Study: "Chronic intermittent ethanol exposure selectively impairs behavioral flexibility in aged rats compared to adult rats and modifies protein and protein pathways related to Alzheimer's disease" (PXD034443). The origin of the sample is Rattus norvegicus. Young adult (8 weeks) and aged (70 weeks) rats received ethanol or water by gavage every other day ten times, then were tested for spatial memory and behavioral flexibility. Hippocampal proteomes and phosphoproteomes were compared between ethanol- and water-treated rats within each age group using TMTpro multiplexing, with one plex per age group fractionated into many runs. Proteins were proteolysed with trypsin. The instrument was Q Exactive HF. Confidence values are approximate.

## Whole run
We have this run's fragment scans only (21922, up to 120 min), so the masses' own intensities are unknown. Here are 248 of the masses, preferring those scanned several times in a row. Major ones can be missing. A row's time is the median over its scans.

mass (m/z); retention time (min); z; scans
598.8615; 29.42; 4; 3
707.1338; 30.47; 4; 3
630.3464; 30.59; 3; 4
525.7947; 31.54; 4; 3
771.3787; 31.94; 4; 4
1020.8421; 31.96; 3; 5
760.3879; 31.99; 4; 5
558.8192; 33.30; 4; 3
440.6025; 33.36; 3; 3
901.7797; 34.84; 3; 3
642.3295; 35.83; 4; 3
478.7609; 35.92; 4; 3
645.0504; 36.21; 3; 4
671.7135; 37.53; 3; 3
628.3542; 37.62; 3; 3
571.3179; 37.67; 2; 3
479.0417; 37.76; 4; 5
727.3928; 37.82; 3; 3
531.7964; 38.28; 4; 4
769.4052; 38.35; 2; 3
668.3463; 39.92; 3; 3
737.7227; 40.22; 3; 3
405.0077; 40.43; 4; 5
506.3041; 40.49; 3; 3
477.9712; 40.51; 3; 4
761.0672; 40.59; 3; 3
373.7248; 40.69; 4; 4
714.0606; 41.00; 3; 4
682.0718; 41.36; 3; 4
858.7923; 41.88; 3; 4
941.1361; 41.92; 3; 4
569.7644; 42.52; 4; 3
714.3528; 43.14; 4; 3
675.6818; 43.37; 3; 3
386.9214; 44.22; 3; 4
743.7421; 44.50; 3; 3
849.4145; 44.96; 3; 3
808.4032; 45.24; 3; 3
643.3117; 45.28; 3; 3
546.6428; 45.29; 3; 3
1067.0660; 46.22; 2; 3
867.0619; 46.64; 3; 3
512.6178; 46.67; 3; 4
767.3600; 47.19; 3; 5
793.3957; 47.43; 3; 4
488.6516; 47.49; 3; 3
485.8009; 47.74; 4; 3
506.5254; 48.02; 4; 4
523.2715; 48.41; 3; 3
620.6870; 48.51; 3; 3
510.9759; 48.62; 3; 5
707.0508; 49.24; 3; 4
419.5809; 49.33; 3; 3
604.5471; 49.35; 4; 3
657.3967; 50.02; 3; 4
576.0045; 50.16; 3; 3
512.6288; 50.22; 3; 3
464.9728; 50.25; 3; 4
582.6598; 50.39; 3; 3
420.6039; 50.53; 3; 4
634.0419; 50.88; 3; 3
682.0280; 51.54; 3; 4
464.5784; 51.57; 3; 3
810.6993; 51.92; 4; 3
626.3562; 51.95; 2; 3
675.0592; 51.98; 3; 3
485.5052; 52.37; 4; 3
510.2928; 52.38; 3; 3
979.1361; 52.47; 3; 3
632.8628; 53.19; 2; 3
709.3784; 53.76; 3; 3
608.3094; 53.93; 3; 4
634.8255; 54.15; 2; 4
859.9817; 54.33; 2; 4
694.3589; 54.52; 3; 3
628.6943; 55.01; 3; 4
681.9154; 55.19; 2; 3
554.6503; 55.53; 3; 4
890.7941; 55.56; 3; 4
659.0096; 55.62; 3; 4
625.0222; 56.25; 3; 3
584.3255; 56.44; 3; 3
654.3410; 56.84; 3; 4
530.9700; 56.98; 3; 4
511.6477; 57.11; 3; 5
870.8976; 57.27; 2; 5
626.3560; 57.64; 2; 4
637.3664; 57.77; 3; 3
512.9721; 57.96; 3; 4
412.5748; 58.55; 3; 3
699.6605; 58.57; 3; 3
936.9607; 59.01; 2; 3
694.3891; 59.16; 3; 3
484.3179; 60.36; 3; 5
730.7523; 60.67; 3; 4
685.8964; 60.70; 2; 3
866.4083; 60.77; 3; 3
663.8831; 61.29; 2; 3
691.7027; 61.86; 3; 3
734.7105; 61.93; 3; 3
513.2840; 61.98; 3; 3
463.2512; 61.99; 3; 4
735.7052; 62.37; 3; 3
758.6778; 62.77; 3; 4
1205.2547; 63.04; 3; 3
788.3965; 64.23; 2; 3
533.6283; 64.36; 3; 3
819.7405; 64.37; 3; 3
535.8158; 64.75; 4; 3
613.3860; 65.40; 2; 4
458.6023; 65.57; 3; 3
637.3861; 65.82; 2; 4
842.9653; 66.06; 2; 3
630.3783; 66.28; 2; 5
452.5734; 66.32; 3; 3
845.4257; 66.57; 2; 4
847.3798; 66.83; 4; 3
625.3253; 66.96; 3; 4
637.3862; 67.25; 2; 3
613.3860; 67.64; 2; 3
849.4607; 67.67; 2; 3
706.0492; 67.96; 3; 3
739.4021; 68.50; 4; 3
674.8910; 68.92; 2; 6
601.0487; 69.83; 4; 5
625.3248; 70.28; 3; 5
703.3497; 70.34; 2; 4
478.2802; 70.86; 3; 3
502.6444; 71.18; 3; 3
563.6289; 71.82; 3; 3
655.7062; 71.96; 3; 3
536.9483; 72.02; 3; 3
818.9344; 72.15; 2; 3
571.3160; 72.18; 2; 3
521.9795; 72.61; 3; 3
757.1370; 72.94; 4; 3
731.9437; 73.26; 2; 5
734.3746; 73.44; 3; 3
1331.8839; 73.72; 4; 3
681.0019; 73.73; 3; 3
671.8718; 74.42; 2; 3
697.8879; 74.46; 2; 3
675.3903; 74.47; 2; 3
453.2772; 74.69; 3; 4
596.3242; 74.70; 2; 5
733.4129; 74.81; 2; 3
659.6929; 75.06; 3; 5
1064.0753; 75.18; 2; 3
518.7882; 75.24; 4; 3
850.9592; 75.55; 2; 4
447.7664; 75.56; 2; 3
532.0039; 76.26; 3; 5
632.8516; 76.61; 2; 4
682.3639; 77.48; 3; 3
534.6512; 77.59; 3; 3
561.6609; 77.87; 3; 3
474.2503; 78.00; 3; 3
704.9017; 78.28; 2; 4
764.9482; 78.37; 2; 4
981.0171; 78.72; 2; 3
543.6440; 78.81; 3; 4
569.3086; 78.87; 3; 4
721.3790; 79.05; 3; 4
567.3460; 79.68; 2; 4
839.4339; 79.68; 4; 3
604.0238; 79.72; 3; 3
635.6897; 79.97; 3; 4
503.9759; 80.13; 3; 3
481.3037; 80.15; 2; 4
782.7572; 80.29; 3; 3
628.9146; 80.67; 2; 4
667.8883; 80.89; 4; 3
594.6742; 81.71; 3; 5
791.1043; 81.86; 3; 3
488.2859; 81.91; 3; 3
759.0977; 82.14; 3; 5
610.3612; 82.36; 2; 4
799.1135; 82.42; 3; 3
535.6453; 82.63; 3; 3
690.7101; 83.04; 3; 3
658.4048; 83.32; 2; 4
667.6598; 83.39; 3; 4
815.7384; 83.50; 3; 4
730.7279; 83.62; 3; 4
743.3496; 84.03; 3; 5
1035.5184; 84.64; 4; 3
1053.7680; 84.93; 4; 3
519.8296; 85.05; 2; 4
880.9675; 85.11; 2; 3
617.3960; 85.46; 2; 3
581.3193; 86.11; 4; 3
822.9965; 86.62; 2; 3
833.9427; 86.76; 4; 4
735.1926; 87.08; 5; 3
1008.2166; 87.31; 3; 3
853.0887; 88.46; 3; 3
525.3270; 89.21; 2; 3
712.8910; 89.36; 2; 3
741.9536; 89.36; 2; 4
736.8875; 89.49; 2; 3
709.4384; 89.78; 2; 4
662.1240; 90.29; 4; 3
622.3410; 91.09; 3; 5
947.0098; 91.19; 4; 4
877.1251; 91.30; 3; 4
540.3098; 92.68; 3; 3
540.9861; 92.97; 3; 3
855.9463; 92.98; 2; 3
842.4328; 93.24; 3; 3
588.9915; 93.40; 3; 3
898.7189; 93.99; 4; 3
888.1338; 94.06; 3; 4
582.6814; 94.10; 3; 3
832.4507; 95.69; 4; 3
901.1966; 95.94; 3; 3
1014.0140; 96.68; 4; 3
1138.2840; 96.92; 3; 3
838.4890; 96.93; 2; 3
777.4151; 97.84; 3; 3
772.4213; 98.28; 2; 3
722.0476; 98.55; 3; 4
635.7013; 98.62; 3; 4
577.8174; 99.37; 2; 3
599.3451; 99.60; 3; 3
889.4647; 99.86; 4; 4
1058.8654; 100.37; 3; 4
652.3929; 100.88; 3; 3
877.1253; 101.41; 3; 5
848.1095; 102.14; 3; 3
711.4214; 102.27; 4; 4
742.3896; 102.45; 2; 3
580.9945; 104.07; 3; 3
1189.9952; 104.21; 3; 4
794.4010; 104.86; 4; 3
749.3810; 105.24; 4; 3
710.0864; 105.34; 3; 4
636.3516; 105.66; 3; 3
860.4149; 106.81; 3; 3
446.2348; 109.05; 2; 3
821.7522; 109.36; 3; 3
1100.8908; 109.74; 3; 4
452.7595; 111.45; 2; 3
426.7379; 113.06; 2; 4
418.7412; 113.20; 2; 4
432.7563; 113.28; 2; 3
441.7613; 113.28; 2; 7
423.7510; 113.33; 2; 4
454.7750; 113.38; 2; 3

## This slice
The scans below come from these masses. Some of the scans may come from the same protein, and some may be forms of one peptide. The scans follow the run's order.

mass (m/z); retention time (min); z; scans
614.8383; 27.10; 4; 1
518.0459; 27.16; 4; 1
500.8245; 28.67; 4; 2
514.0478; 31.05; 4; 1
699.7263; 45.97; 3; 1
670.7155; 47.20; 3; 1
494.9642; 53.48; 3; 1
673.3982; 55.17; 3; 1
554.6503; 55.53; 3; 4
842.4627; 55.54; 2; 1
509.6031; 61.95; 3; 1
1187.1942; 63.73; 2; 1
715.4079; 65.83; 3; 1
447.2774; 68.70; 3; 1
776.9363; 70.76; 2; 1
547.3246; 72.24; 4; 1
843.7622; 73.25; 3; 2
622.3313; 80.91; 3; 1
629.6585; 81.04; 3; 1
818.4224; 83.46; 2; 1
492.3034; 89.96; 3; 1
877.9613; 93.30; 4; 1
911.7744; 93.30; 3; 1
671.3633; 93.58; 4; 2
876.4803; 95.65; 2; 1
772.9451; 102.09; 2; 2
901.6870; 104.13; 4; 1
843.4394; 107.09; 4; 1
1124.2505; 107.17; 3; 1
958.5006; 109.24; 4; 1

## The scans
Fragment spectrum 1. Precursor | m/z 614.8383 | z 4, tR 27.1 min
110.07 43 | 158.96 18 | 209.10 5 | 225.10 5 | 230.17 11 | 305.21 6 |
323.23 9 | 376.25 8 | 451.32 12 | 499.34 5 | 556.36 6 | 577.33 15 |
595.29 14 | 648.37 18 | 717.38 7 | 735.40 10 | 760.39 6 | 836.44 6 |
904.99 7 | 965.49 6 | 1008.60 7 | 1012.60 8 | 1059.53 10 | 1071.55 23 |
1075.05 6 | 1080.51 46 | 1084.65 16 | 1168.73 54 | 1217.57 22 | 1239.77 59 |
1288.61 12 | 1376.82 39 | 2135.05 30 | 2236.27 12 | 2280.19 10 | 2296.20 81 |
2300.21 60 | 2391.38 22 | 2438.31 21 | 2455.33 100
Peptide matches:
* [TMTpro]-AGSGASTEDHAGNNK[TMTpro]K[TMTpro]	high
Protein: PNMA family member 8B (Pnma8b, D3ZQN3)
Labelled peaks:
110.07 H immonium
209.10 internal HA
305.21 tag ion
376.25 b1
451.32 y1
499.34 y3 2+
556.36 y4 2+
577.33 b4
648.37 b5
717.38 b6-H2O
735.40 b6
836.44 b7
904.99 y11 2+
965.49 b8
1080.51 b9
1168.73 y5
1217.57 b10
1239.77 y6
1288.61 b11
1376.82 y7

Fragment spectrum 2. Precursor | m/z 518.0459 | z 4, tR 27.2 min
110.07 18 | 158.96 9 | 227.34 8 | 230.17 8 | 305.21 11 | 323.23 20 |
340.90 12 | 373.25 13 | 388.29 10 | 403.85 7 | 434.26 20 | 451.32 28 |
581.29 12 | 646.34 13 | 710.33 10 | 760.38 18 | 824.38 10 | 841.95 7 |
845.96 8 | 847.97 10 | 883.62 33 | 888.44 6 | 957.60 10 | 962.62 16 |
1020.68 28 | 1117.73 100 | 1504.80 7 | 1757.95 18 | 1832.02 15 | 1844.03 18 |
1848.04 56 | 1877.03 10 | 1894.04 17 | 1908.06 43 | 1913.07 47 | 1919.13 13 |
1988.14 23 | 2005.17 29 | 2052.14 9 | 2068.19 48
Peptide matches:
* [TMTpro]-EM[Oxidation]ENQPHK[TMTpro]K[TMTpro]	high
Protein: Tyrosine-protein kinase (Abl2, F1M0N1)
Labelled peaks:
110.07 H immonium
305.21 tag ion
340.90 y3 3+
373.25 y4 3+
434.26 b1
451.32 y1
581.29 b2
646.34 b3-CH4SO
710.33 b3
760.38 b4-CH4SO
824.38 b4
883.62 y2
888.44 b5-CH4SO
1020.68 y3
1117.73 y4

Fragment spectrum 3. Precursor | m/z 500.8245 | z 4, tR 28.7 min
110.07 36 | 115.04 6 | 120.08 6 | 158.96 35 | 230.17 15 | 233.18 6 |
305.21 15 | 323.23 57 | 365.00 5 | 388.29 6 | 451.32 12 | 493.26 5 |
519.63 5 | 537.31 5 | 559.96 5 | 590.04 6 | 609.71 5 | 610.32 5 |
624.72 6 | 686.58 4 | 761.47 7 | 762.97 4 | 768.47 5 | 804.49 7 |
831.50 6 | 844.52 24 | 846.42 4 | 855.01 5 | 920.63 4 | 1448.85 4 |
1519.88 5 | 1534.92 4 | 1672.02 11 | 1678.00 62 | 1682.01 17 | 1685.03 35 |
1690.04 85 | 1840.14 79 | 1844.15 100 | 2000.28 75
Peptide matches: none found

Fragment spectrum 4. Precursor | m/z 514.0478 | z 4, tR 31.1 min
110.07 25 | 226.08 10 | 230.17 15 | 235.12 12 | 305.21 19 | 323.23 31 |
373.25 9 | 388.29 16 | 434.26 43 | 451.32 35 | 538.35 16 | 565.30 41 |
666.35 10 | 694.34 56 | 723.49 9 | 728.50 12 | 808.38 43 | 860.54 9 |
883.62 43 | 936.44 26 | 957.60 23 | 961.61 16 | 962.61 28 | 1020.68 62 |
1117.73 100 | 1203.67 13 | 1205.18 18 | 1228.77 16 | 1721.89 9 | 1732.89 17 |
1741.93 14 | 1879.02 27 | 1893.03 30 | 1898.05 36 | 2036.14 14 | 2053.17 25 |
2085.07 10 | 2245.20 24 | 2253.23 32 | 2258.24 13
Against scan 2, this peptide measures about 15.99 Da lighter. Shared peaks include scan 2's b1, y1, y2, y3, y4 and y4 3+. Shifted by that mass: that scan's b2 to 565.30, b3 to 694.34, b4 to 808.38.
Peptide matches:
* [TMTpro]-EMENQPHK[TMTpro]K[TMTpro]	high
Protein: Tyrosine-protein kinase (Abl2, F1M0N1)
Labelled peaks:
110.07 H immonium
235.12 internal PH
305.21 tag ion
373.25 y4 3+
434.26 b1
451.32 y1
565.30 b2
666.35 a3
694.34 b3
808.38 b4
883.62 y2
936.44 b5
1020.68 y3
1117.73 y4
1228.77 y5-NH3
2053.17 p

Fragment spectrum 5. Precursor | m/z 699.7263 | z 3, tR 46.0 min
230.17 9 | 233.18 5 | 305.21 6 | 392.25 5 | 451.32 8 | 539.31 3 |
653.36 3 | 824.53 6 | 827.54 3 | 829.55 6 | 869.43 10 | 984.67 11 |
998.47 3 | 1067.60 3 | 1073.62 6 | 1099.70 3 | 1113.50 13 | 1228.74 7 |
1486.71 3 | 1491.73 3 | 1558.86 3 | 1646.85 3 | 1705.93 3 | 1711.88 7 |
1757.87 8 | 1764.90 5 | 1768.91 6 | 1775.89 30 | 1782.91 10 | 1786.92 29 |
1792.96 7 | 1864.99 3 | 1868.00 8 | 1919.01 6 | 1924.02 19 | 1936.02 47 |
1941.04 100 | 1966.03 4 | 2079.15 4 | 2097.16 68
Peptide matches:
* [TMTpro]-SFNTDEDTK[TMTpro]K[TMTpro]	high
Protein: UTP--glucose-1-phosphate uridylyltransferase (Ugp2, A0A9K3Y8H8)
Labelled peaks:
305.21 tag ion
392.25 b1
451.32 y1
539.31 b2
653.36 b3
869.43 b5
984.67 y3
998.47 b6
1099.70 y4
1113.50 b7
1228.74 y5
1558.86 y8
1646.85 b9
1705.93 y9
2097.16 p

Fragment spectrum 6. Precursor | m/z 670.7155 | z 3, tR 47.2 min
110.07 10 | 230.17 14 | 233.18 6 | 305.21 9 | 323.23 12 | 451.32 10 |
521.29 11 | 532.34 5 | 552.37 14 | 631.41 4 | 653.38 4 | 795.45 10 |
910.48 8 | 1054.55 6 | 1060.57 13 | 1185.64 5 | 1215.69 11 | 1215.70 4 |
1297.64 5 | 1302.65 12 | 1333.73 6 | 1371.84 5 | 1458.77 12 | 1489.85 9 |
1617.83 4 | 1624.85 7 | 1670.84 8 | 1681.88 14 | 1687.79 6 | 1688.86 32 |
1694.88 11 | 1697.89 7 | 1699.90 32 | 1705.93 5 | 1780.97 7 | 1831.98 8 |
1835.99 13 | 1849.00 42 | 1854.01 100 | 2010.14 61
Peptide matches:
* [TMTpro]-TDFK[TMTpro]DQDTK[TMTpro]	high
Protein: E3 ubiquitin-protein ligase listerin (Ltn1, F1M9Q3)
Labelled peaks:
305.21 tag ion
451.32 y1
521.29 b2
552.37 y2
795.45 y4
910.48 y5
1215.69 b5
1458.77 b7
1489.85 y7
2010.14 p

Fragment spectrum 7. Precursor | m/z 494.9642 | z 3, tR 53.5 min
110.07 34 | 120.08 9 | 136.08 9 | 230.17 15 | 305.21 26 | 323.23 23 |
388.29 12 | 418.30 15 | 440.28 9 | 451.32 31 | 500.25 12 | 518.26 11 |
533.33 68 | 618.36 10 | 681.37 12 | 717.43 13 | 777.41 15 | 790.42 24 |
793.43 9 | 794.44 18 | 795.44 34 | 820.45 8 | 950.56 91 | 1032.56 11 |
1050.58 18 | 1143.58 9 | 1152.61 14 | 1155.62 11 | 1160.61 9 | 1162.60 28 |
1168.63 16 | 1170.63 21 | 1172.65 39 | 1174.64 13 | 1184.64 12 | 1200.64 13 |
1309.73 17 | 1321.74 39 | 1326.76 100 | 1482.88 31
Peptide matches:
* [TMTpro]-LDLRDDK[TMTpro]	fairly high
Protein: Ras-related C3 botulinum toxin substrate 1 (Rac1, Q6RUV5)
Labelled peaks:
305.21 tag ion
418.30 b1
451.32 y1
500.25 internal DLRD
533.33 b2
681.37 y3
820.45 y4-NH3
950.56 y5
1032.56 b6
1482.88 p

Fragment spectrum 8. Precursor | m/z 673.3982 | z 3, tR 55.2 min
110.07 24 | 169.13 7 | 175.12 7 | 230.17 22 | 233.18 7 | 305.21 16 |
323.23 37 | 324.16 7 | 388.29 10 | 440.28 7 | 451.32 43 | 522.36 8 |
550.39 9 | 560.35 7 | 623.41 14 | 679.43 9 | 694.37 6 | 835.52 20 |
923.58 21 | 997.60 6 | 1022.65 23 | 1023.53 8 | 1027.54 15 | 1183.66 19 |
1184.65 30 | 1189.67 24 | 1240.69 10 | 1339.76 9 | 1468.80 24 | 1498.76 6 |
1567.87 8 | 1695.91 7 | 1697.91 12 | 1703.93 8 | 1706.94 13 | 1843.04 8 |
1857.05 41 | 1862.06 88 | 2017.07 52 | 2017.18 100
Peptide matches:
* [TMTpro]-K[TMTpro]MEADGVEVK[TMTpro]	high
Protein: Protein Red (Ik, Q66HG8)
Labelled peaks:
305.21 tag ion
451.32 y1
550.39 y2
679.43 y3
835.52 y5
997.60 b3
1183.66 b5
1240.69 b6
1339.76 b7
1468.80 b8
1567.87 b9

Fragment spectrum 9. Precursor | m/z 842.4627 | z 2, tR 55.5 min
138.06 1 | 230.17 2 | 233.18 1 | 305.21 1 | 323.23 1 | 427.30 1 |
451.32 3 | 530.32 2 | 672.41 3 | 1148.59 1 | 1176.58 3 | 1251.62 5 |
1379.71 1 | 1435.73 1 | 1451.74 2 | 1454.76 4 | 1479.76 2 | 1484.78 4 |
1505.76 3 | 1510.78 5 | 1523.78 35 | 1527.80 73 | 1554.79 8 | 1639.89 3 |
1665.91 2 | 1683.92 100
Peptide matches:
* [TMTpro]-GGTLTQYEGK[TMTpro] + a sodium ion in place of a proton (+21.982 Da) (site open)	low
Protein: UTP--glucose-1-phosphate uridylyltransferase (Ugp2, A0A9K3Y8H8), if the peptide is right
Labelled peaks:
305.21 tag ion
451.32 y1
1148.59 a8
1176.58 b8
1683.92 p

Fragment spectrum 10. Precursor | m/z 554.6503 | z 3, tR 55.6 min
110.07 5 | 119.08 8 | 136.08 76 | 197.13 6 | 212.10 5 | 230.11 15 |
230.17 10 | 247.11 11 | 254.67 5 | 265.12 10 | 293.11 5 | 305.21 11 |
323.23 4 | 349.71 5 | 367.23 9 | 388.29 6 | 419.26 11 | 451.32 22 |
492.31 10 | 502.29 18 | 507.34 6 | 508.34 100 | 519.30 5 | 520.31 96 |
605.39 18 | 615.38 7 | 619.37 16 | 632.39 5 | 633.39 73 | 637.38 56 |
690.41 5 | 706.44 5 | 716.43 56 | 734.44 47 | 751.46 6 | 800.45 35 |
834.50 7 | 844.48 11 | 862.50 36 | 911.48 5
Peptide matches:
* [TMTpro]-GGTLTQYEGK[TMTpro]	high
Protein: UTP--glucose-1-phosphate uridylyltransferase (Ugp2, A0A9K3Y8H8)
Labelled peaks:
136.08 Y immonium
212.10 internal TQ-H2O
230.11 internal TQ
254.67 y2 2+
265.12 internal YE-CO
293.11 internal YE
305.21 tag ion
419.26 b2
451.32 y1
492.31 a3
502.29 b3-H2O
508.34 y2
520.31 b3
605.39 a4
615.38 b4-H2O
619.37 y3-H2O
633.39 b4
637.38 y3
706.44 a5
716.43 b5-H2O
734.44 b5
800.45 y4
834.50 a6
844.48 b6-H2O
862.50 b6
911.48 y5-NH3

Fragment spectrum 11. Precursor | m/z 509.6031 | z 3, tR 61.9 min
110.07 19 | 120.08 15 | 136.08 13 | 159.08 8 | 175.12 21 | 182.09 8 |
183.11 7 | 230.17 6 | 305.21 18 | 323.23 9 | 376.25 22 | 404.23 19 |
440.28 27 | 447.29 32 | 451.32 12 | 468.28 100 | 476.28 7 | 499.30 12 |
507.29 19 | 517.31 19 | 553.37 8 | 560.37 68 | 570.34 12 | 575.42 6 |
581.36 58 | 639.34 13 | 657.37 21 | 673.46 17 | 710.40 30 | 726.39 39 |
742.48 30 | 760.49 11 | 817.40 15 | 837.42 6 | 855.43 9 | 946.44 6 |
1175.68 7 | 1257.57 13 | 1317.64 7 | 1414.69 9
Peptide matches:
* [TMTpro]-YLEC[Carbamidomethyl]S[Dehydrated]ALTQR	medium
* [TMTpro]-YLEC[Carbamidomethyl]SALT[Dehydrated]QR	very low
The doubt is over which residue is modified.
Protein: Ras-related C3 botulinum toxin substrate 1 (Rac1, Q6RUV5), if the peptide is right
Labelled peaks (first sequence):
136.08 Y immonium
175.12 y1
305.21 tag ion
404.23 y3
440.28 a1
468.28 b1
499.30 y4-H2O
517.31 y4
553.37 a2
570.34 y5-H2O
581.36 b2
657.37 y6
710.40 b3
817.40 y7
946.44 y8

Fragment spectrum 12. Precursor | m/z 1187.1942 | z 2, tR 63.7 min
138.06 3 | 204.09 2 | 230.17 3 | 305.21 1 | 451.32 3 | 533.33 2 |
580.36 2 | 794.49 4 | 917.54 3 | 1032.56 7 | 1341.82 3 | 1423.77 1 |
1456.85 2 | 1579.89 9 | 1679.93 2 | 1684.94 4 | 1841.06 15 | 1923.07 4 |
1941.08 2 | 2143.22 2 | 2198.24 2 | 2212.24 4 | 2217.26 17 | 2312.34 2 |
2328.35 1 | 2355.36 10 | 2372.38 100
Against scan 7, the neutral mass is about 890.50 Da heavier. Recurring here: scan 7's b2, b6 and y1. Moved by the same mass: that scan's y5 to 1841.06 (y10 here).
Peptide matches:
* [TMTpro]-LDLRDDK[TMTpro]DTIEK[TMTpro]	high
Protein: Ras-related C3 botulinum toxin substrate 1 (Rac1, Q6RUV5)
Labelled peaks:
305.21 tag ion
451.32 y1
533.33 b2
580.36 y2
794.49 y4
917.54 b5
1032.56 b6
1341.82 y6
1456.85 y7
1579.89 b8
1841.06 y10
1923.07 b11

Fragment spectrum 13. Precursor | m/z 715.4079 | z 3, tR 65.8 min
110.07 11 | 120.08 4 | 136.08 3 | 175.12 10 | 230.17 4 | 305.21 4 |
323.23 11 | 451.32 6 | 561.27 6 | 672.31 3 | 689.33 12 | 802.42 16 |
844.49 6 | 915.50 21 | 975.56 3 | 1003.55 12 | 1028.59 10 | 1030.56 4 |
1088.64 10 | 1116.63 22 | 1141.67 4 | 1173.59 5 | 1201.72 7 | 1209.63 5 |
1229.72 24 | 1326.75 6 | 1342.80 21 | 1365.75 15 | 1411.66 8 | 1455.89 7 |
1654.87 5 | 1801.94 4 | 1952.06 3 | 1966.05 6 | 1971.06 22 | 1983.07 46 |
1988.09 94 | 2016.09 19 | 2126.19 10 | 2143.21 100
Peptide matches:
* [TMTpro]-VREEGQLILLQNASNR	high
Protein: 85/88 kDa calcium-independent phospholipase A2 (Pla2g6, P97570)
Labelled peaks:
175.12 y1
305.21 tag ion
561.27 y5
672.31 y6-NH3
689.33 y6
802.42 y7
915.50 y8
975.56 a6
1003.55 b6
1028.59 y9
1088.64 a7
1116.63 b7
1141.67 y10
1201.72 a8
1229.72 b8
1326.75 y12
1342.80 b9
1455.89 b10

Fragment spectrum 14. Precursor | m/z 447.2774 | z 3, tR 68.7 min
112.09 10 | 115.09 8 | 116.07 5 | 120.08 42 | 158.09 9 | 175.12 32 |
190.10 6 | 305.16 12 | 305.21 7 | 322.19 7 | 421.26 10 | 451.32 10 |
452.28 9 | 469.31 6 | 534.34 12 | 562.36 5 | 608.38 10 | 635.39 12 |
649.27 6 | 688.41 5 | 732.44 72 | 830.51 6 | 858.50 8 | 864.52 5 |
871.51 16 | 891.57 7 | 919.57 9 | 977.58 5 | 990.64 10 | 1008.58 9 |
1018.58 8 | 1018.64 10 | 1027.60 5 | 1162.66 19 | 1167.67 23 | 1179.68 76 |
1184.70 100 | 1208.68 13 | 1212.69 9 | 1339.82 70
Peptide matches:
* [TMTpro]-FRPTLVFR	high
Protein: 4-aminobutyrate aminotransferase, mitochondrial (Abat, P50554)
Labelled peaks:
112.09 R-NH3 immonium
120.08 F immonium
158.09 y1-NH3
175.12 y1
305.16 y2-NH3
305.21 tag ion
322.19 y2
421.26 y3
452.28 b1
534.34 y4
608.38 b2
635.39 y5
688.41 b3-NH3
732.44 y6
871.51 y7-NH3
891.57 a5
919.57 b5
990.64 a6
1018.64 b6
1339.82 p

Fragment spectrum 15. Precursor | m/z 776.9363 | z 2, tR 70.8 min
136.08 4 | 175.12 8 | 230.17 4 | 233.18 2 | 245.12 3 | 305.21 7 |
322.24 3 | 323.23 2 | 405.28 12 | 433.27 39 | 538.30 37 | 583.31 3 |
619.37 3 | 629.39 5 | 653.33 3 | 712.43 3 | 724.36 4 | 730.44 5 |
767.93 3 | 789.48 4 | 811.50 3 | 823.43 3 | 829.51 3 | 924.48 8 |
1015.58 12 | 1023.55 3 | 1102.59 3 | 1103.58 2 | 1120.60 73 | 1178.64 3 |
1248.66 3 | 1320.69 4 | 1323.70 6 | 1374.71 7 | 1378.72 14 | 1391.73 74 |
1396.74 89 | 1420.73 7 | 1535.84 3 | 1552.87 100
Peptide matches:
* [TMTpro]-QPVTVADYISR	high
Protein: FMR1 autosomal homolog 2 (Fxr2, A0A8J8YNR6)
Labelled peaks:
136.08 Y immonium
175.12 y1
245.12 y2-NH3
305.21 tag ion
405.28 a1
433.27 b1
538.30 y4
583.31 internal PVTVAD
629.39 b3
653.33 y5
712.43 b4-H2O
724.36 y6
730.44 b4
767.93 p-H2O 2+
811.50 b5-H2O
823.43 y7
829.51 b5
924.48 y8
1015.58 b7
1023.55 y9
1102.59 y10-H2O
1103.58 y10-NH3
1120.60 y10
1178.64 b8
1552.87 p

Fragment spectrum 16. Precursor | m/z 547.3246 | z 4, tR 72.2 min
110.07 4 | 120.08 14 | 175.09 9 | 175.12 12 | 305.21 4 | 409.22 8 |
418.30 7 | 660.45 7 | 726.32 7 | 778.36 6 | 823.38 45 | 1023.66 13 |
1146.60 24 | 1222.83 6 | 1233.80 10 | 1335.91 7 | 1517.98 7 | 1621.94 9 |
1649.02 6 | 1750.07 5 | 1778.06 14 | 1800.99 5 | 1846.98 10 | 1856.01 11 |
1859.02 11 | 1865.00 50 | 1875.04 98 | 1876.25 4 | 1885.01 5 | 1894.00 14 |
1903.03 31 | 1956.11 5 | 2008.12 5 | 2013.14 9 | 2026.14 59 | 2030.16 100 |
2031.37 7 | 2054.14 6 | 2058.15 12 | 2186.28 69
Peptide matches:
* [TMTpro]-FK[TMTpro]RPIIPGMEFSR	high
Protein: Sphingosine 1-phosphate receptor 1 (S1pr1, P48303)
Labelled peaks:
120.08 F immonium
175.12 y1
305.21 tag ion
409.22 y3
726.32 y6
823.38 y7
1023.66 b3-NH3
1146.60 y10
1233.80 b5-NH3
1517.98 b8
1649.02 b9
1750.07 a10
1778.06 b10
2186.28 p

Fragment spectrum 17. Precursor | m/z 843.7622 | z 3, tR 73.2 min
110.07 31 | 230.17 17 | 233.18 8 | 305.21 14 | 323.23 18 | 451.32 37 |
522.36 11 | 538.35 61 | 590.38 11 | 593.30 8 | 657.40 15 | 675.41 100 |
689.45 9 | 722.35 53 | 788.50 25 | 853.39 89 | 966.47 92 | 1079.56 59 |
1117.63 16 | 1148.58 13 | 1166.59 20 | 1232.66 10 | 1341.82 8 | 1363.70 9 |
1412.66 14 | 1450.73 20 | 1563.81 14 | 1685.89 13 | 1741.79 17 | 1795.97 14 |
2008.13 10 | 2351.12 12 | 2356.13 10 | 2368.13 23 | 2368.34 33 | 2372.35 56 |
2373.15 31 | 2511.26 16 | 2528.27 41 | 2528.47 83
Peptide matches:
* [TMTpro]-GC[Carbamidomethyl]AEMIISMDSNQIHSK[TMTpro]	high
Protein: 85/88 kDa calcium-independent phospholipase A2 (Pla2g6, P97570)
Labelled peaks:
110.07 H immonium
305.21 tag ion
451.32 y1
538.35 y2
593.30 b3
657.40 y3-H2O
675.41 y3
722.35 b4
788.50 y4
853.39 b5
966.47 b6
1079.56 b7
1117.63 y7
1148.58 b8-H2O
1166.59 b8
1232.66 y8
1363.70 y9
1412.66 b10
1450.73 y10
1563.81 y11
1741.79 b13

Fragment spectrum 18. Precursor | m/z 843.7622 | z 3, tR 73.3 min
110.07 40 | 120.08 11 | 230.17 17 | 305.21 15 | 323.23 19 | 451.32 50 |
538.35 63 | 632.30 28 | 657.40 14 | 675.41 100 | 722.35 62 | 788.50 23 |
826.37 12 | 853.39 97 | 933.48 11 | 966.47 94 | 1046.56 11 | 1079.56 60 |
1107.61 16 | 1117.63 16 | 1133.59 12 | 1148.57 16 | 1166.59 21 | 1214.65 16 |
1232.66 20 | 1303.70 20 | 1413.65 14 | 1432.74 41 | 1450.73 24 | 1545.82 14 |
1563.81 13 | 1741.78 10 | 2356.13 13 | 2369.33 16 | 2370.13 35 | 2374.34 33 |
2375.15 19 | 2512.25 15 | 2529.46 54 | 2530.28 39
The same precursor as scan 17 and at about the same time. Shared peaks include that scan's y1, y2, y3, y4, y7, y8, y10 and y11.
Peptide matches:
* [TMTpro]-GC[Carbamidomethyl]AEMIISMDSNQIHSK[TMTpro]	high
Protein: 85/88 kDa calcium-independent phospholipase A2 (Pla2g6, P97570)
Labelled peaks:
110.07 H immonium
305.21 tag ion
451.32 y1
538.35 y2
657.40 y3-H2O
675.41 y3
722.35 b4
788.50 y4
853.39 b5
966.47 b6
1079.56 b7
1117.63 y7
1148.57 b8-H2O
1166.59 b8
1214.65 y8-H2O
1232.66 y8
1450.73 y10
1563.81 y11
1741.78 b13

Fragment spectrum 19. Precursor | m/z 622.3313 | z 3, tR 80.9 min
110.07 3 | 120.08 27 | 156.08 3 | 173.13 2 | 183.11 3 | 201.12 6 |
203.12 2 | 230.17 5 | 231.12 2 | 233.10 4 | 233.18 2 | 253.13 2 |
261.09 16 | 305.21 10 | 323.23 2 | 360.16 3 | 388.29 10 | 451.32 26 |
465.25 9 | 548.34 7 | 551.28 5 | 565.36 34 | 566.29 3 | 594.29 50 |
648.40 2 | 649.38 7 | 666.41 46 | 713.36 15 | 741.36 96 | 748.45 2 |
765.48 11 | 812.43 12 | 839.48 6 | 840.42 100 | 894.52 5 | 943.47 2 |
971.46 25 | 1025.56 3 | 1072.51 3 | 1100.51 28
Peptide matches:
* [TMTpro]-C[Carbamidomethyl]EFVMEVTNK[TMTpro]	high
Protein: UTP--glucose-1-phosphate uridylyltransferase (Ugp2, A0A9K3Y8H8)
Labelled peaks:
120.08 F immonium
173.13 internal VT-CO
183.11 internal VT-H2O
201.12 internal VT
203.12 internal VM-CO
231.12 internal VM
233.10 internal ME-CO
261.09 internal ME
305.21 tag ion
360.16 internal VME
451.32 y1
465.25 b1
548.34 y2-NH3
565.36 y2
566.29 a2
594.29 b2
648.40 y3-H2O
649.38 y3-NH3
666.41 y3
713.36 a3
741.36 b3
748.45 y4-NH3
765.48 y4
812.43 a4
840.42 b4
894.52 y5
943.47 a5
971.46 b5
1025.56 y6
1072.51 a6
1100.51 b6

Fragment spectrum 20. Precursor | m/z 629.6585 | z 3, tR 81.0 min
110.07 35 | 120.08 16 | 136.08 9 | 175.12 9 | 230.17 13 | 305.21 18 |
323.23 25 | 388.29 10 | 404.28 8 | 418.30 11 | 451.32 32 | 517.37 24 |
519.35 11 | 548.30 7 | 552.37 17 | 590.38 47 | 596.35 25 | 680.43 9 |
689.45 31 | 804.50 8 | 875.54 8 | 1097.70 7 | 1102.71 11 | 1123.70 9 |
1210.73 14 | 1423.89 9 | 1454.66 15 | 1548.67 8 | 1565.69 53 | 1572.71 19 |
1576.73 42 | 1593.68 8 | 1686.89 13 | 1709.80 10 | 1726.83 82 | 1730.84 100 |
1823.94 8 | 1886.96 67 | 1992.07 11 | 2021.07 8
Peptide matches: no peptide assigned

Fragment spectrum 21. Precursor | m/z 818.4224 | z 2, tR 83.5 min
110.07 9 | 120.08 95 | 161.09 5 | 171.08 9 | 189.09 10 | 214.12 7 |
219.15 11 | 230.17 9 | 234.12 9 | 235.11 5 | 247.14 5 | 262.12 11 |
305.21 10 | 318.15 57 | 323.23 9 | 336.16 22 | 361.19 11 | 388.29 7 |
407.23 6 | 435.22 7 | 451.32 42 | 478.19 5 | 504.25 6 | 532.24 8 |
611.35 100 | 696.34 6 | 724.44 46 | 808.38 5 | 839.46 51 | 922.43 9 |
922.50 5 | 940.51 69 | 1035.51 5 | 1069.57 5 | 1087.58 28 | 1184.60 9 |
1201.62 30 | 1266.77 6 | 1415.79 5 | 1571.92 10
Peptide matches:
* TSFVNFTDIC[Carbamidomethyl]K[TMTpro]	high
Protein: Eukaryotic translation initiation factor 2 subunit 2 (Eif2s2, A6KI11)
Labelled peaks:
120.08 F immonium
161.09 a2
171.08 b2-H2O
189.09 b2
214.12 internal VN
219.15 internal FV-CO
234.12 internal NF-CO
235.11 internal SF
247.14 internal FV
262.12 internal NF
305.21 tag ion
318.15 b3-H2O
336.16 b3
361.19 internal FVN
407.23 a4
435.22 b4
451.32 y1
478.19 internal NFTD
532.24 b5-NH3
611.35 y2
696.34 b6
724.44 y3
839.46 y4
922.50 y5-H2O
940.51 y5
1069.57 y6-H2O
1087.58 y6
1184.60 y7-NH3
1201.62 y7

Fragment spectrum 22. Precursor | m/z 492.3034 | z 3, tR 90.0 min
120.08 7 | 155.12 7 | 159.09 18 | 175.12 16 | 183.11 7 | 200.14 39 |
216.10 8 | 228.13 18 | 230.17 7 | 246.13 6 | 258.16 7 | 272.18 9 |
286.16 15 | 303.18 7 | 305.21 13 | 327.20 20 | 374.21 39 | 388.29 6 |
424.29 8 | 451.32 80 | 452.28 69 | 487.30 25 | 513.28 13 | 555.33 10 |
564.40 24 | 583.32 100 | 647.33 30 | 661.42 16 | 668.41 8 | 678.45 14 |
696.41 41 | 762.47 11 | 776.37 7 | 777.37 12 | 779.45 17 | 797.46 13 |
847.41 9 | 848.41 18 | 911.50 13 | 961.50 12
Peptide matches:
* [TMTpro]-FMLTNLK[TMTpro]	high
Protein: Beclin-1 (Becn1, Q91XJ1)
Labelled peaks:
120.08 F immonium
200.14 internal NL-CO
216.10 internal TN
228.13 internal NL
305.21 tag ion
424.29 a1
451.32 y1
452.28 b1
555.33 a2
564.40 y2
583.32 b2
661.42 y3-NH3
668.41 a3
678.45 y3
696.41 b3
762.47 y4-NH3
779.45 b4-H2O
797.46 b4
911.50 b5

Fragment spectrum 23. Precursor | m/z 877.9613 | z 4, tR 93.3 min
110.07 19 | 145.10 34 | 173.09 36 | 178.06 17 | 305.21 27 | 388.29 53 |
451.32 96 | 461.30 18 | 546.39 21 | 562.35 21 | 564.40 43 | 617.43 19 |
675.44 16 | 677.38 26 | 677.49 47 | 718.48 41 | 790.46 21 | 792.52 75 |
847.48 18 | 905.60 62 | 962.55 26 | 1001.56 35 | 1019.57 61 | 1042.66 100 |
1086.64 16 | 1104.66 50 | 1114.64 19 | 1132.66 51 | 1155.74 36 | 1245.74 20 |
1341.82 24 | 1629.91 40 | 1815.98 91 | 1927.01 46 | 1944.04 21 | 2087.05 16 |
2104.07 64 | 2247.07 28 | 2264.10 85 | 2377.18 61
Peptide matches:
* TALK[TMTpro]EDGILC[Carbamidomethyl]C[Carbamidomethyl]QGEC[Carbamidomethyl]QWLHLDLIK[TMTpro]	high
Protein: Spermidine synthase (Srm, M0RCX8)
Labelled peaks:
110.07 H immonium
145.10 a2
173.09 b2
305.21 tag ion
451.32 y1
546.39 y2-H2O
562.35 internal K[TMTpro]E
564.40 y2
617.43 internal ALK[TMTpro]
675.44 internal LK[TMTpro]E
677.38 internal K[TMTpro]ED
677.49 y3
718.48 b4
790.46 internal LK[TMTpro]ED
792.52 y4
905.60 y5
962.55 b6
1001.56 b7-H2O
1019.57 b7
1042.66 y6
1104.66 a8
1114.64 b8-H2O
1132.66 b8
1155.74 y7
1245.74 b9
1341.82 y8
1629.91 y10
1815.98 y12
1927.01 y13-NH3
1944.04 y13
2087.05 y14-NH3
2104.07 y14
2247.07 y15-NH3
2264.10 y15
2377.18 y16

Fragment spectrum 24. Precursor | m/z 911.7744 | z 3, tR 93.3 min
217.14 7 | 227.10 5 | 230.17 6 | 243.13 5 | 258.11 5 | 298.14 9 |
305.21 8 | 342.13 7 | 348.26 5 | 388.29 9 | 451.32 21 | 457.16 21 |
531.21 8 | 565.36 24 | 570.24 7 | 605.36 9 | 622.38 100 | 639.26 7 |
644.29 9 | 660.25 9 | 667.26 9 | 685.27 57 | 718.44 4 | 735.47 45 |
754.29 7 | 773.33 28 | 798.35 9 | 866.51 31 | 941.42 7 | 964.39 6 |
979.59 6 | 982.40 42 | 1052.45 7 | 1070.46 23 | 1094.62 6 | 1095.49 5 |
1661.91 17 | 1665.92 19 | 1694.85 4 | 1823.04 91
Peptide matches:
* IESDAQEPAEPEDDLDIMLGNK[TMTpro]	high
Protein: Eukaryotic translation initiation factor 2 subunit 2 (Eif2s2, A6KI11)
Labelled peaks:
227.10 internal EP
243.13 b2
258.11 internal QE
298.14 internal EPA
305.21 tag ion
342.13 internal PED
451.32 y1
457.16 internal PEDD
565.36 y2
570.24 internal PEDDL
605.36 y3-NH3
622.38 y3
639.26 internal PAEPED
644.29 b6
685.27 internal PEDDLD
718.44 y4-NH3
735.47 y4
773.33 b7
866.51 y5
941.42 b9
979.59 y6
1052.45 b10-H2O
1070.46 b10
1094.62 y7

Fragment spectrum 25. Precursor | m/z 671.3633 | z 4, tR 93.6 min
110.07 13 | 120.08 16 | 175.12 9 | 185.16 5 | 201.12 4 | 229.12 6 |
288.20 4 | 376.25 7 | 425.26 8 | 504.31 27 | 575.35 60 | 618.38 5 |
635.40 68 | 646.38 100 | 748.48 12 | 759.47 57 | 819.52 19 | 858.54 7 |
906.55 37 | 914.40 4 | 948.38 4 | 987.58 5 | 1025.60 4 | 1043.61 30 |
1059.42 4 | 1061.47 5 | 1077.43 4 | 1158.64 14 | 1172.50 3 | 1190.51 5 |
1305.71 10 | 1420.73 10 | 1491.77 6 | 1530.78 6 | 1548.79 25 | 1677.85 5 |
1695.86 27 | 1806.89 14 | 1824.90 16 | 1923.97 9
Peptide matches:
* [TMTpro]-AQAALVEFGADFDHSAIPIHIR	high
Protein: PNMA family member 8B (Pnma8b, D3ZQN3)
Labelled peaks:
110.07 H immonium
120.08 F immonium
175.12 y1
201.12 internal VE-CO
229.12 internal VE
288.20 y2
376.25 b1
425.26 y3
504.31 b2
575.35 b3
635.40 y5
646.38 b4
748.48 y6
759.47 b5
819.52 y7
858.54 b6
906.55 y8
987.58 b7
1025.60 y9-H2O
1043.61 y9
1158.64 y10
1305.71 y11
1420.73 y12
1491.77 y13
1530.78 y14-H2O
1548.79 y14
1677.85 y15-H2O
1695.86 y15
1806.89 y16-H2O
1824.90 y16
1923.97 y17

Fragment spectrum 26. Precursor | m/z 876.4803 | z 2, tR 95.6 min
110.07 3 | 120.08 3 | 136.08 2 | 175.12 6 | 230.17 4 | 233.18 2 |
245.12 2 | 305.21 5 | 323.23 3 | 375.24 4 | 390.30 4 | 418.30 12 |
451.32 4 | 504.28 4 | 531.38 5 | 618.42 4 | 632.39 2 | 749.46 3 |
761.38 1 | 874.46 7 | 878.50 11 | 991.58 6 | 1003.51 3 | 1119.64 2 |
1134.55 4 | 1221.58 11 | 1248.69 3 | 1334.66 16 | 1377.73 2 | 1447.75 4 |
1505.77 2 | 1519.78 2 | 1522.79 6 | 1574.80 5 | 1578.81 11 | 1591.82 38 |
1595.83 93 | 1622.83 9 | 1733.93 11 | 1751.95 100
Peptide matches:
* [TMTpro]-LLSMELQEELSR	high
Protein: Canopy 4 homolog (Zebrafish) (Cnpy4, B1WC84)
Labelled peaks:
175.12 y1
245.12 y2-NH3
305.21 tag ion
375.24 y3
390.30 a1
418.30 b1
504.28 y4
531.38 b2
618.42 b3
749.46 b4
761.38 y6
874.46 y7
878.50 b5
991.58 b6
1003.51 y8
1119.64 b7
1134.55 y9
1221.58 y10
1248.69 b8
1334.66 y11
1377.73 b9
1751.95 p

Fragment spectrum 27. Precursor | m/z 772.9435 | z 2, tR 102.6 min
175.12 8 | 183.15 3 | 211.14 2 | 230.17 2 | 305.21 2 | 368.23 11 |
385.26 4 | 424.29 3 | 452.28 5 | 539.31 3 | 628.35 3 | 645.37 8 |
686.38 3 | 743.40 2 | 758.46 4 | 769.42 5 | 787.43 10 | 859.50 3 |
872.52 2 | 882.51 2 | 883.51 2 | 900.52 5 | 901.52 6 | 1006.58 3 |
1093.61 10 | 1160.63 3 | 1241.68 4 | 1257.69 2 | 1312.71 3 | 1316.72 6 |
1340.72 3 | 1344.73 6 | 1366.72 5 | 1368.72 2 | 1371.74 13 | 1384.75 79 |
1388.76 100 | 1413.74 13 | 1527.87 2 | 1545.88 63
Peptide matches:
* [TMTpro]-FSFTLPYPLR	high
Protein: Very-long-chain (3R)-3-hydroxyacyl-CoA dehydratase (Hacd3, A6J5D7)
Labelled peaks:
175.12 y1
305.21 tag ion
368.23 y3-NH3
385.26 y3
424.29 a1
452.28 b1
539.31 b2
628.35 y5-NH3
645.37 y5
686.38 b3
758.46 y6
769.42 b4-H2O
787.43 b4
859.50 y7
872.52 a5
882.51 b5-H2O
883.51 b5-H2O isotope
900.52 b5
901.52 b5 isotope
1006.58 y8
1093.61 y9
1160.63 b7
1257.69 b8

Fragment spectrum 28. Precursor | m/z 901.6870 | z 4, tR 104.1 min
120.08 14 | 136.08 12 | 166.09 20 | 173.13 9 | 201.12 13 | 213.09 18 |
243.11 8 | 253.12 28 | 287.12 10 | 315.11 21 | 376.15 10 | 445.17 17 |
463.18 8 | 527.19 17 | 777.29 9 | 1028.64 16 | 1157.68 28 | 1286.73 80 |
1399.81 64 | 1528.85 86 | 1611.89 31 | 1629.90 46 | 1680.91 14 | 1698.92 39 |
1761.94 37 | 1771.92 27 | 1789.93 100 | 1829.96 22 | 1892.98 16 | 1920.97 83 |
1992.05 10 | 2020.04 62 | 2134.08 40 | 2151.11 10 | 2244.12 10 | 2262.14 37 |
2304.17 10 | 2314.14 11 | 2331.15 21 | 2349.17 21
Peptide matches:
* [TMTpro]-GFSK[TMTpro]EELETC[Carbamidomethyl]MVNQSPGC[Carbamidomethyl]PDYSILSF	high
Protein: 4-aminobutyrate aminotransferase, mitochondrial (Abat, P50554)
Labelled peaks:
120.08 F immonium
136.08 Y immonium
166.09 y1
173.13 internal SI-CO
201.12 internal SI
213.09 internal PD
243.11 internal NQ
253.12 y2
315.11 internal PGC[Carbamidomethyl]
376.15 internal PDY
463.18 internal PDYS
527.19 internal PGC[Carbamidomethyl]PD
1028.64 b4
1157.68 b5
1286.73 b6
1399.81 b7
1528.85 b8
1611.89 b9-H2O
1629.90 b9
1761.94 a10
1771.92 b10-H2O
1789.93 b10
1892.98 a11
1920.97 b11
1992.05 a12
2020.04 b12
2134.08 b13
2244.12 b14-H2O
2262.14 b14
2331.15 b15-H2O
2349.17 b15

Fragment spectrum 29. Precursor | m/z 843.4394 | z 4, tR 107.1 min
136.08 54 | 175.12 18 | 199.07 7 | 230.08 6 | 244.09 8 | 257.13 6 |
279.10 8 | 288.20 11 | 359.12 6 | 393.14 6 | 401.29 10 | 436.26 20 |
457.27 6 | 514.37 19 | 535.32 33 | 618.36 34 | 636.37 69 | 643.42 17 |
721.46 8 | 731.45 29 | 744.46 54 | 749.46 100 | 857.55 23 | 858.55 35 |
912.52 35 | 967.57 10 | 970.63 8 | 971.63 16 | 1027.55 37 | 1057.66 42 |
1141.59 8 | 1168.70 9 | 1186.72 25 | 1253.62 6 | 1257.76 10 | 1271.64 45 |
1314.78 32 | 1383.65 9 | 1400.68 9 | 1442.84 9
Peptide matches:
* [TMTpro]-MVTLYDNEEVGSESAQGAQSLLTELILR	high
Protein: Aspartyl aminopeptidase (Dnpep, A6JW17)
Labelled peaks:
136.08 Y immonium
175.12 y1
230.08 internal DN
244.09 internal NE
257.13 internal AQG
279.10 internal YD
288.20 y2
359.12 internal DNE
393.14 internal YDN
401.29 y3
436.26 b1
457.27 internal LLTE
514.37 y4
535.32 b2
618.36 b3-H2O
636.37 b3
643.42 y5
721.46 a4
731.45 b4-H2O
744.46 y6
749.46 b4
857.55 y7
912.52 b5
970.63 y8
1027.55 b6
1057.66 y9
1141.59 b7
1168.70 y10-NH3

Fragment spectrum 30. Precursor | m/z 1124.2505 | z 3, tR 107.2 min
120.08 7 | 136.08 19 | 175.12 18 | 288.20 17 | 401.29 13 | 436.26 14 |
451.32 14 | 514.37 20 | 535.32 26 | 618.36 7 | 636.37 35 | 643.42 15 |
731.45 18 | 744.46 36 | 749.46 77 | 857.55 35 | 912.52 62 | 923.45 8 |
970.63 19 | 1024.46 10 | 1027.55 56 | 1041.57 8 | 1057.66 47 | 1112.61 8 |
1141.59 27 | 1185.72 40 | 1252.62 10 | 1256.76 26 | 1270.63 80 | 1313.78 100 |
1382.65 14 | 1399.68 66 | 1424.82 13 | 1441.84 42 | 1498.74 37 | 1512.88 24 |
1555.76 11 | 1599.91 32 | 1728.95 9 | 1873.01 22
The same neutral mass as scan 29, at another charge and at about the same time. Shared peaks include that scan's y2, y3, y4, y5, y6, y7, y8 and y9.
Peptide matches:
* [TMTpro]-MVTLYDNEEVGSESAQGAQSLLTELILR	high
Protein: Aspartyl aminopeptidase (Dnpep, A6JW17)
Labelled peaks:
136.08 Y immonium
175.12 y1
288.20 y2
401.29 y3
436.26 b1
514.37 y4
535.32 b2
618.36 b3-H2O
636.37 b3
643.42 y5
731.45 b4-H2O
744.46 y6
749.46 b4
857.55 y7
912.52 b5
970.63 y8
1027.55 b6
1057.66 y9
1141.59 b7
1185.72 y10
1252.62 b8-H2O
1256.76 y11
1270.63 b8
1313.78 y12
1382.65 b9-NH3
1399.68 b9
1424.82 y13-NH3
1441.84 y13
1498.74 b10
1512.88 y14
1555.76 b11
1599.91 y15
1728.95 y16
1873.01 y18

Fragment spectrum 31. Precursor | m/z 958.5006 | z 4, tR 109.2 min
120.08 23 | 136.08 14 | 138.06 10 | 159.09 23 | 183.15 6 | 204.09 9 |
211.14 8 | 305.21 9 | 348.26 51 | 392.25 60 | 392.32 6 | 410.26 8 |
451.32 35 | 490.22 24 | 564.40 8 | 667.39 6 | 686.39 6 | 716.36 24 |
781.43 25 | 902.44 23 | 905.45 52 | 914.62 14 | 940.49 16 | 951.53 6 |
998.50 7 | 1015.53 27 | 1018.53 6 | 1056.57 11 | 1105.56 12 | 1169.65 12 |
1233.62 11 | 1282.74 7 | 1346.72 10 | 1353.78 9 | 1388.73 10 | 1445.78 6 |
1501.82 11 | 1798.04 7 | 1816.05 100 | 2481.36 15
Peptide matches:
* [TMTpro]-YTM[Oxidation]WIPLYPLGC[Carbamidomethyl]LSEAVAVIQSIPVFNESGR	fairly high
Protein: Very-long-chain (3R)-3-hydroxyacyl-CoA dehydratase (Hacd3, A6J5D7)
Labelled peaks:
120.08 F immonium
136.08 Y immonium
159.09 W immonium
305.21 tag ion
716.36 b3
902.44 b4
905.45 y8
951.53 b5-CH4SO
1015.53 b5
1018.53 y9
1105.56 y10
1233.62 y11
1346.72 y12
1388.73 b8
1445.78 y13

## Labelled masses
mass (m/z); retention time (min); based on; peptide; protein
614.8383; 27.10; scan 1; [TMTpro]-AGSGASTEDHAGNNK[TMTpro]K[TMTpro]; Pnma8b
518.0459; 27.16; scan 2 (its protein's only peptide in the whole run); [TMTpro]-EM[Oxidation]ENQPHK[TMTpro]K[TMTpro]; Abl2 (rests on one peptide)
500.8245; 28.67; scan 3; no label; -
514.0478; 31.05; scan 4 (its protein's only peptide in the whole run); [TMTpro]-EMENQPHK[TMTpro]K[TMTpro]; Abl2 (rests on one peptide)
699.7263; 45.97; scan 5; [TMTpro]-SFNTDEDTK[TMTpro]K[TMTpro]; Ugp2
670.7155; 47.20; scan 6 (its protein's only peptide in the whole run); [TMTpro]-TDFK[TMTpro]DQDTK[TMTpro]; Ltn1 (rests on one peptide)
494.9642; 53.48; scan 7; [TMTpro]-LDLRDDK[TMTpro]; Rac1
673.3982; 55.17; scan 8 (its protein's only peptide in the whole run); [TMTpro]-K[TMTpro]MEADGVEVK[TMTpro]; Ik (rests on one peptide)
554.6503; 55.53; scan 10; [TMTpro]-GGTLTQYEGK[TMTpro]; Ugp2
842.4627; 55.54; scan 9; [TMTpro]-GGTLTQYEGK[TMTpro] plus a sodium ion in place of a proton (+21.982 Da), site not determined (only a guess); Ugp2, if the peptide is right
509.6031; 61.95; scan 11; [TMTpro]-YLEC[Carbamidomethyl]S[Dehydrated]ALTQR (uncertain); Rac1, if the peptide is right
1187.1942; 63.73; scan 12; [TMTpro]-LDLRDDK[TMTpro]DTIEK[TMTpro]; Rac1
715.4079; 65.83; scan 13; [TMTpro]-VREEGQLILLQNASNR; Pla2g6
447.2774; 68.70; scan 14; [TMTpro]-FRPTLVFR; Abat
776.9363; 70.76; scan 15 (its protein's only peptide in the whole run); [TMTpro]-QPVTVADYISR; Fxr2 (rests on one peptide)
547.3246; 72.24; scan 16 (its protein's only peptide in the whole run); [TMTpro]-FK[TMTpro]RPIIPGMEFSR; S1pr1 (rests on one peptide)
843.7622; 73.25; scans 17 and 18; [TMTpro]-GC[Carbamidomethyl]AEMIISMDSNQIHSK[TMTpro]; Pla2g6
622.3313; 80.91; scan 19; [TMTpro]-C[Carbamidomethyl]EFVMEVTNK[TMTpro]; Ugp2
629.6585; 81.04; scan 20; no label; -
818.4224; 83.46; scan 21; TSFVNFTDIC[Carbamidomethyl]K[TMTpro]; Eif2s2
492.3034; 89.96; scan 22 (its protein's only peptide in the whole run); [TMTpro]-FMLTNLK[TMTpro]; Becn1 (rests on one peptide)
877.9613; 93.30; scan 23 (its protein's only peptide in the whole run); TALK[TMTpro]EDGILC[Carbamidomethyl]C[Carbamidomethyl]QGEC[Carbamidomethyl]QWLHLDLIK[TMTpro]; Srm (rests on one peptide)
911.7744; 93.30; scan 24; IESDAQEPAEPEDDLDIMLGNK[TMTpro]; Eif2s2
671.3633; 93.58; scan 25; [TMTpro]-AQAALVEFGADFDHSAIPIHIR; Pnma8b
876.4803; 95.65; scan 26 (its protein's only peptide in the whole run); [TMTpro]-LLSMELQEELSR; Cnpy4 (rests on one peptide)
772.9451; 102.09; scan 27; [TMTpro]-FSFTLPYPLR; Hacd3
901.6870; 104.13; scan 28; [TMTpro]-GFSK[TMTpro]EELETC[Carbamidomethyl]MVNQSPGC[Carbamidomethyl]PDYSILSF; Abat
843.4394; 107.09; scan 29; [TMTpro]-MVTLYDNEEVGSESAQGAQSLLTELILR; Dnpep
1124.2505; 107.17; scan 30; [TMTpro]-MVTLYDNEEVGSESAQGAQSLLTELILR; Dnpep
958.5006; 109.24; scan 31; [TMTpro]-YTM[Oxidation]WIPLYPLGC[Carbamidomethyl]LSEAVAVIQSIPVFNESGR; Hacd3

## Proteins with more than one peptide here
- Scans 1 and 25: 2 peptides of PNMA family member 8B (Pnma8b, D3ZQN3). These scans cover residues 62-83 and 607-622 of its 667 residues.
- Scans 5, 10 and 19: 3 peptides of UTP--glucose-1-phosphate uridylyltransferase (Ugp2, A0A9K3Y8H8). These scans cover residues 164-173, 276-285 and 292-301 of its 508 residues. Scan 9 may belong here too.
- Scans 7 and 12: 2 peptides of Ras-related C3 botulinum toxin substrate 1 (Rac1, Q6RUV5). These scans cover residues 117-128 of its 192 residues. Scan 11 may belong here too.
- Scans 13, 17 and 18: 2 peptides of 85/88 kDa calcium-independent phospholipase A2 (Pla2g6, P97570). These scans cover residues 38-53 and 266-282 of its 807 residues.
- Scans 14 and 28: 2 peptides of 4-aminobutyrate aminotransferase, mitochondrial (Abat, P50554). These scans cover residues 188-213 and 474-481 of its 500 residues.
- Scans 21 and 24: 2 peptides of Eukaryotic translation initiation factor 2 subunit 2 (Eif2s2, A6KI11). These scans cover residues 103-124 and 217-227 of its 333 residues.
- Scans 27 and 31: 2 peptides of Very-long-chain (3R)-3-hydroxyacyl-CoA dehydratase (Hacd3, A6J5D7). These scans cover residues 279-319 of its 362 residues.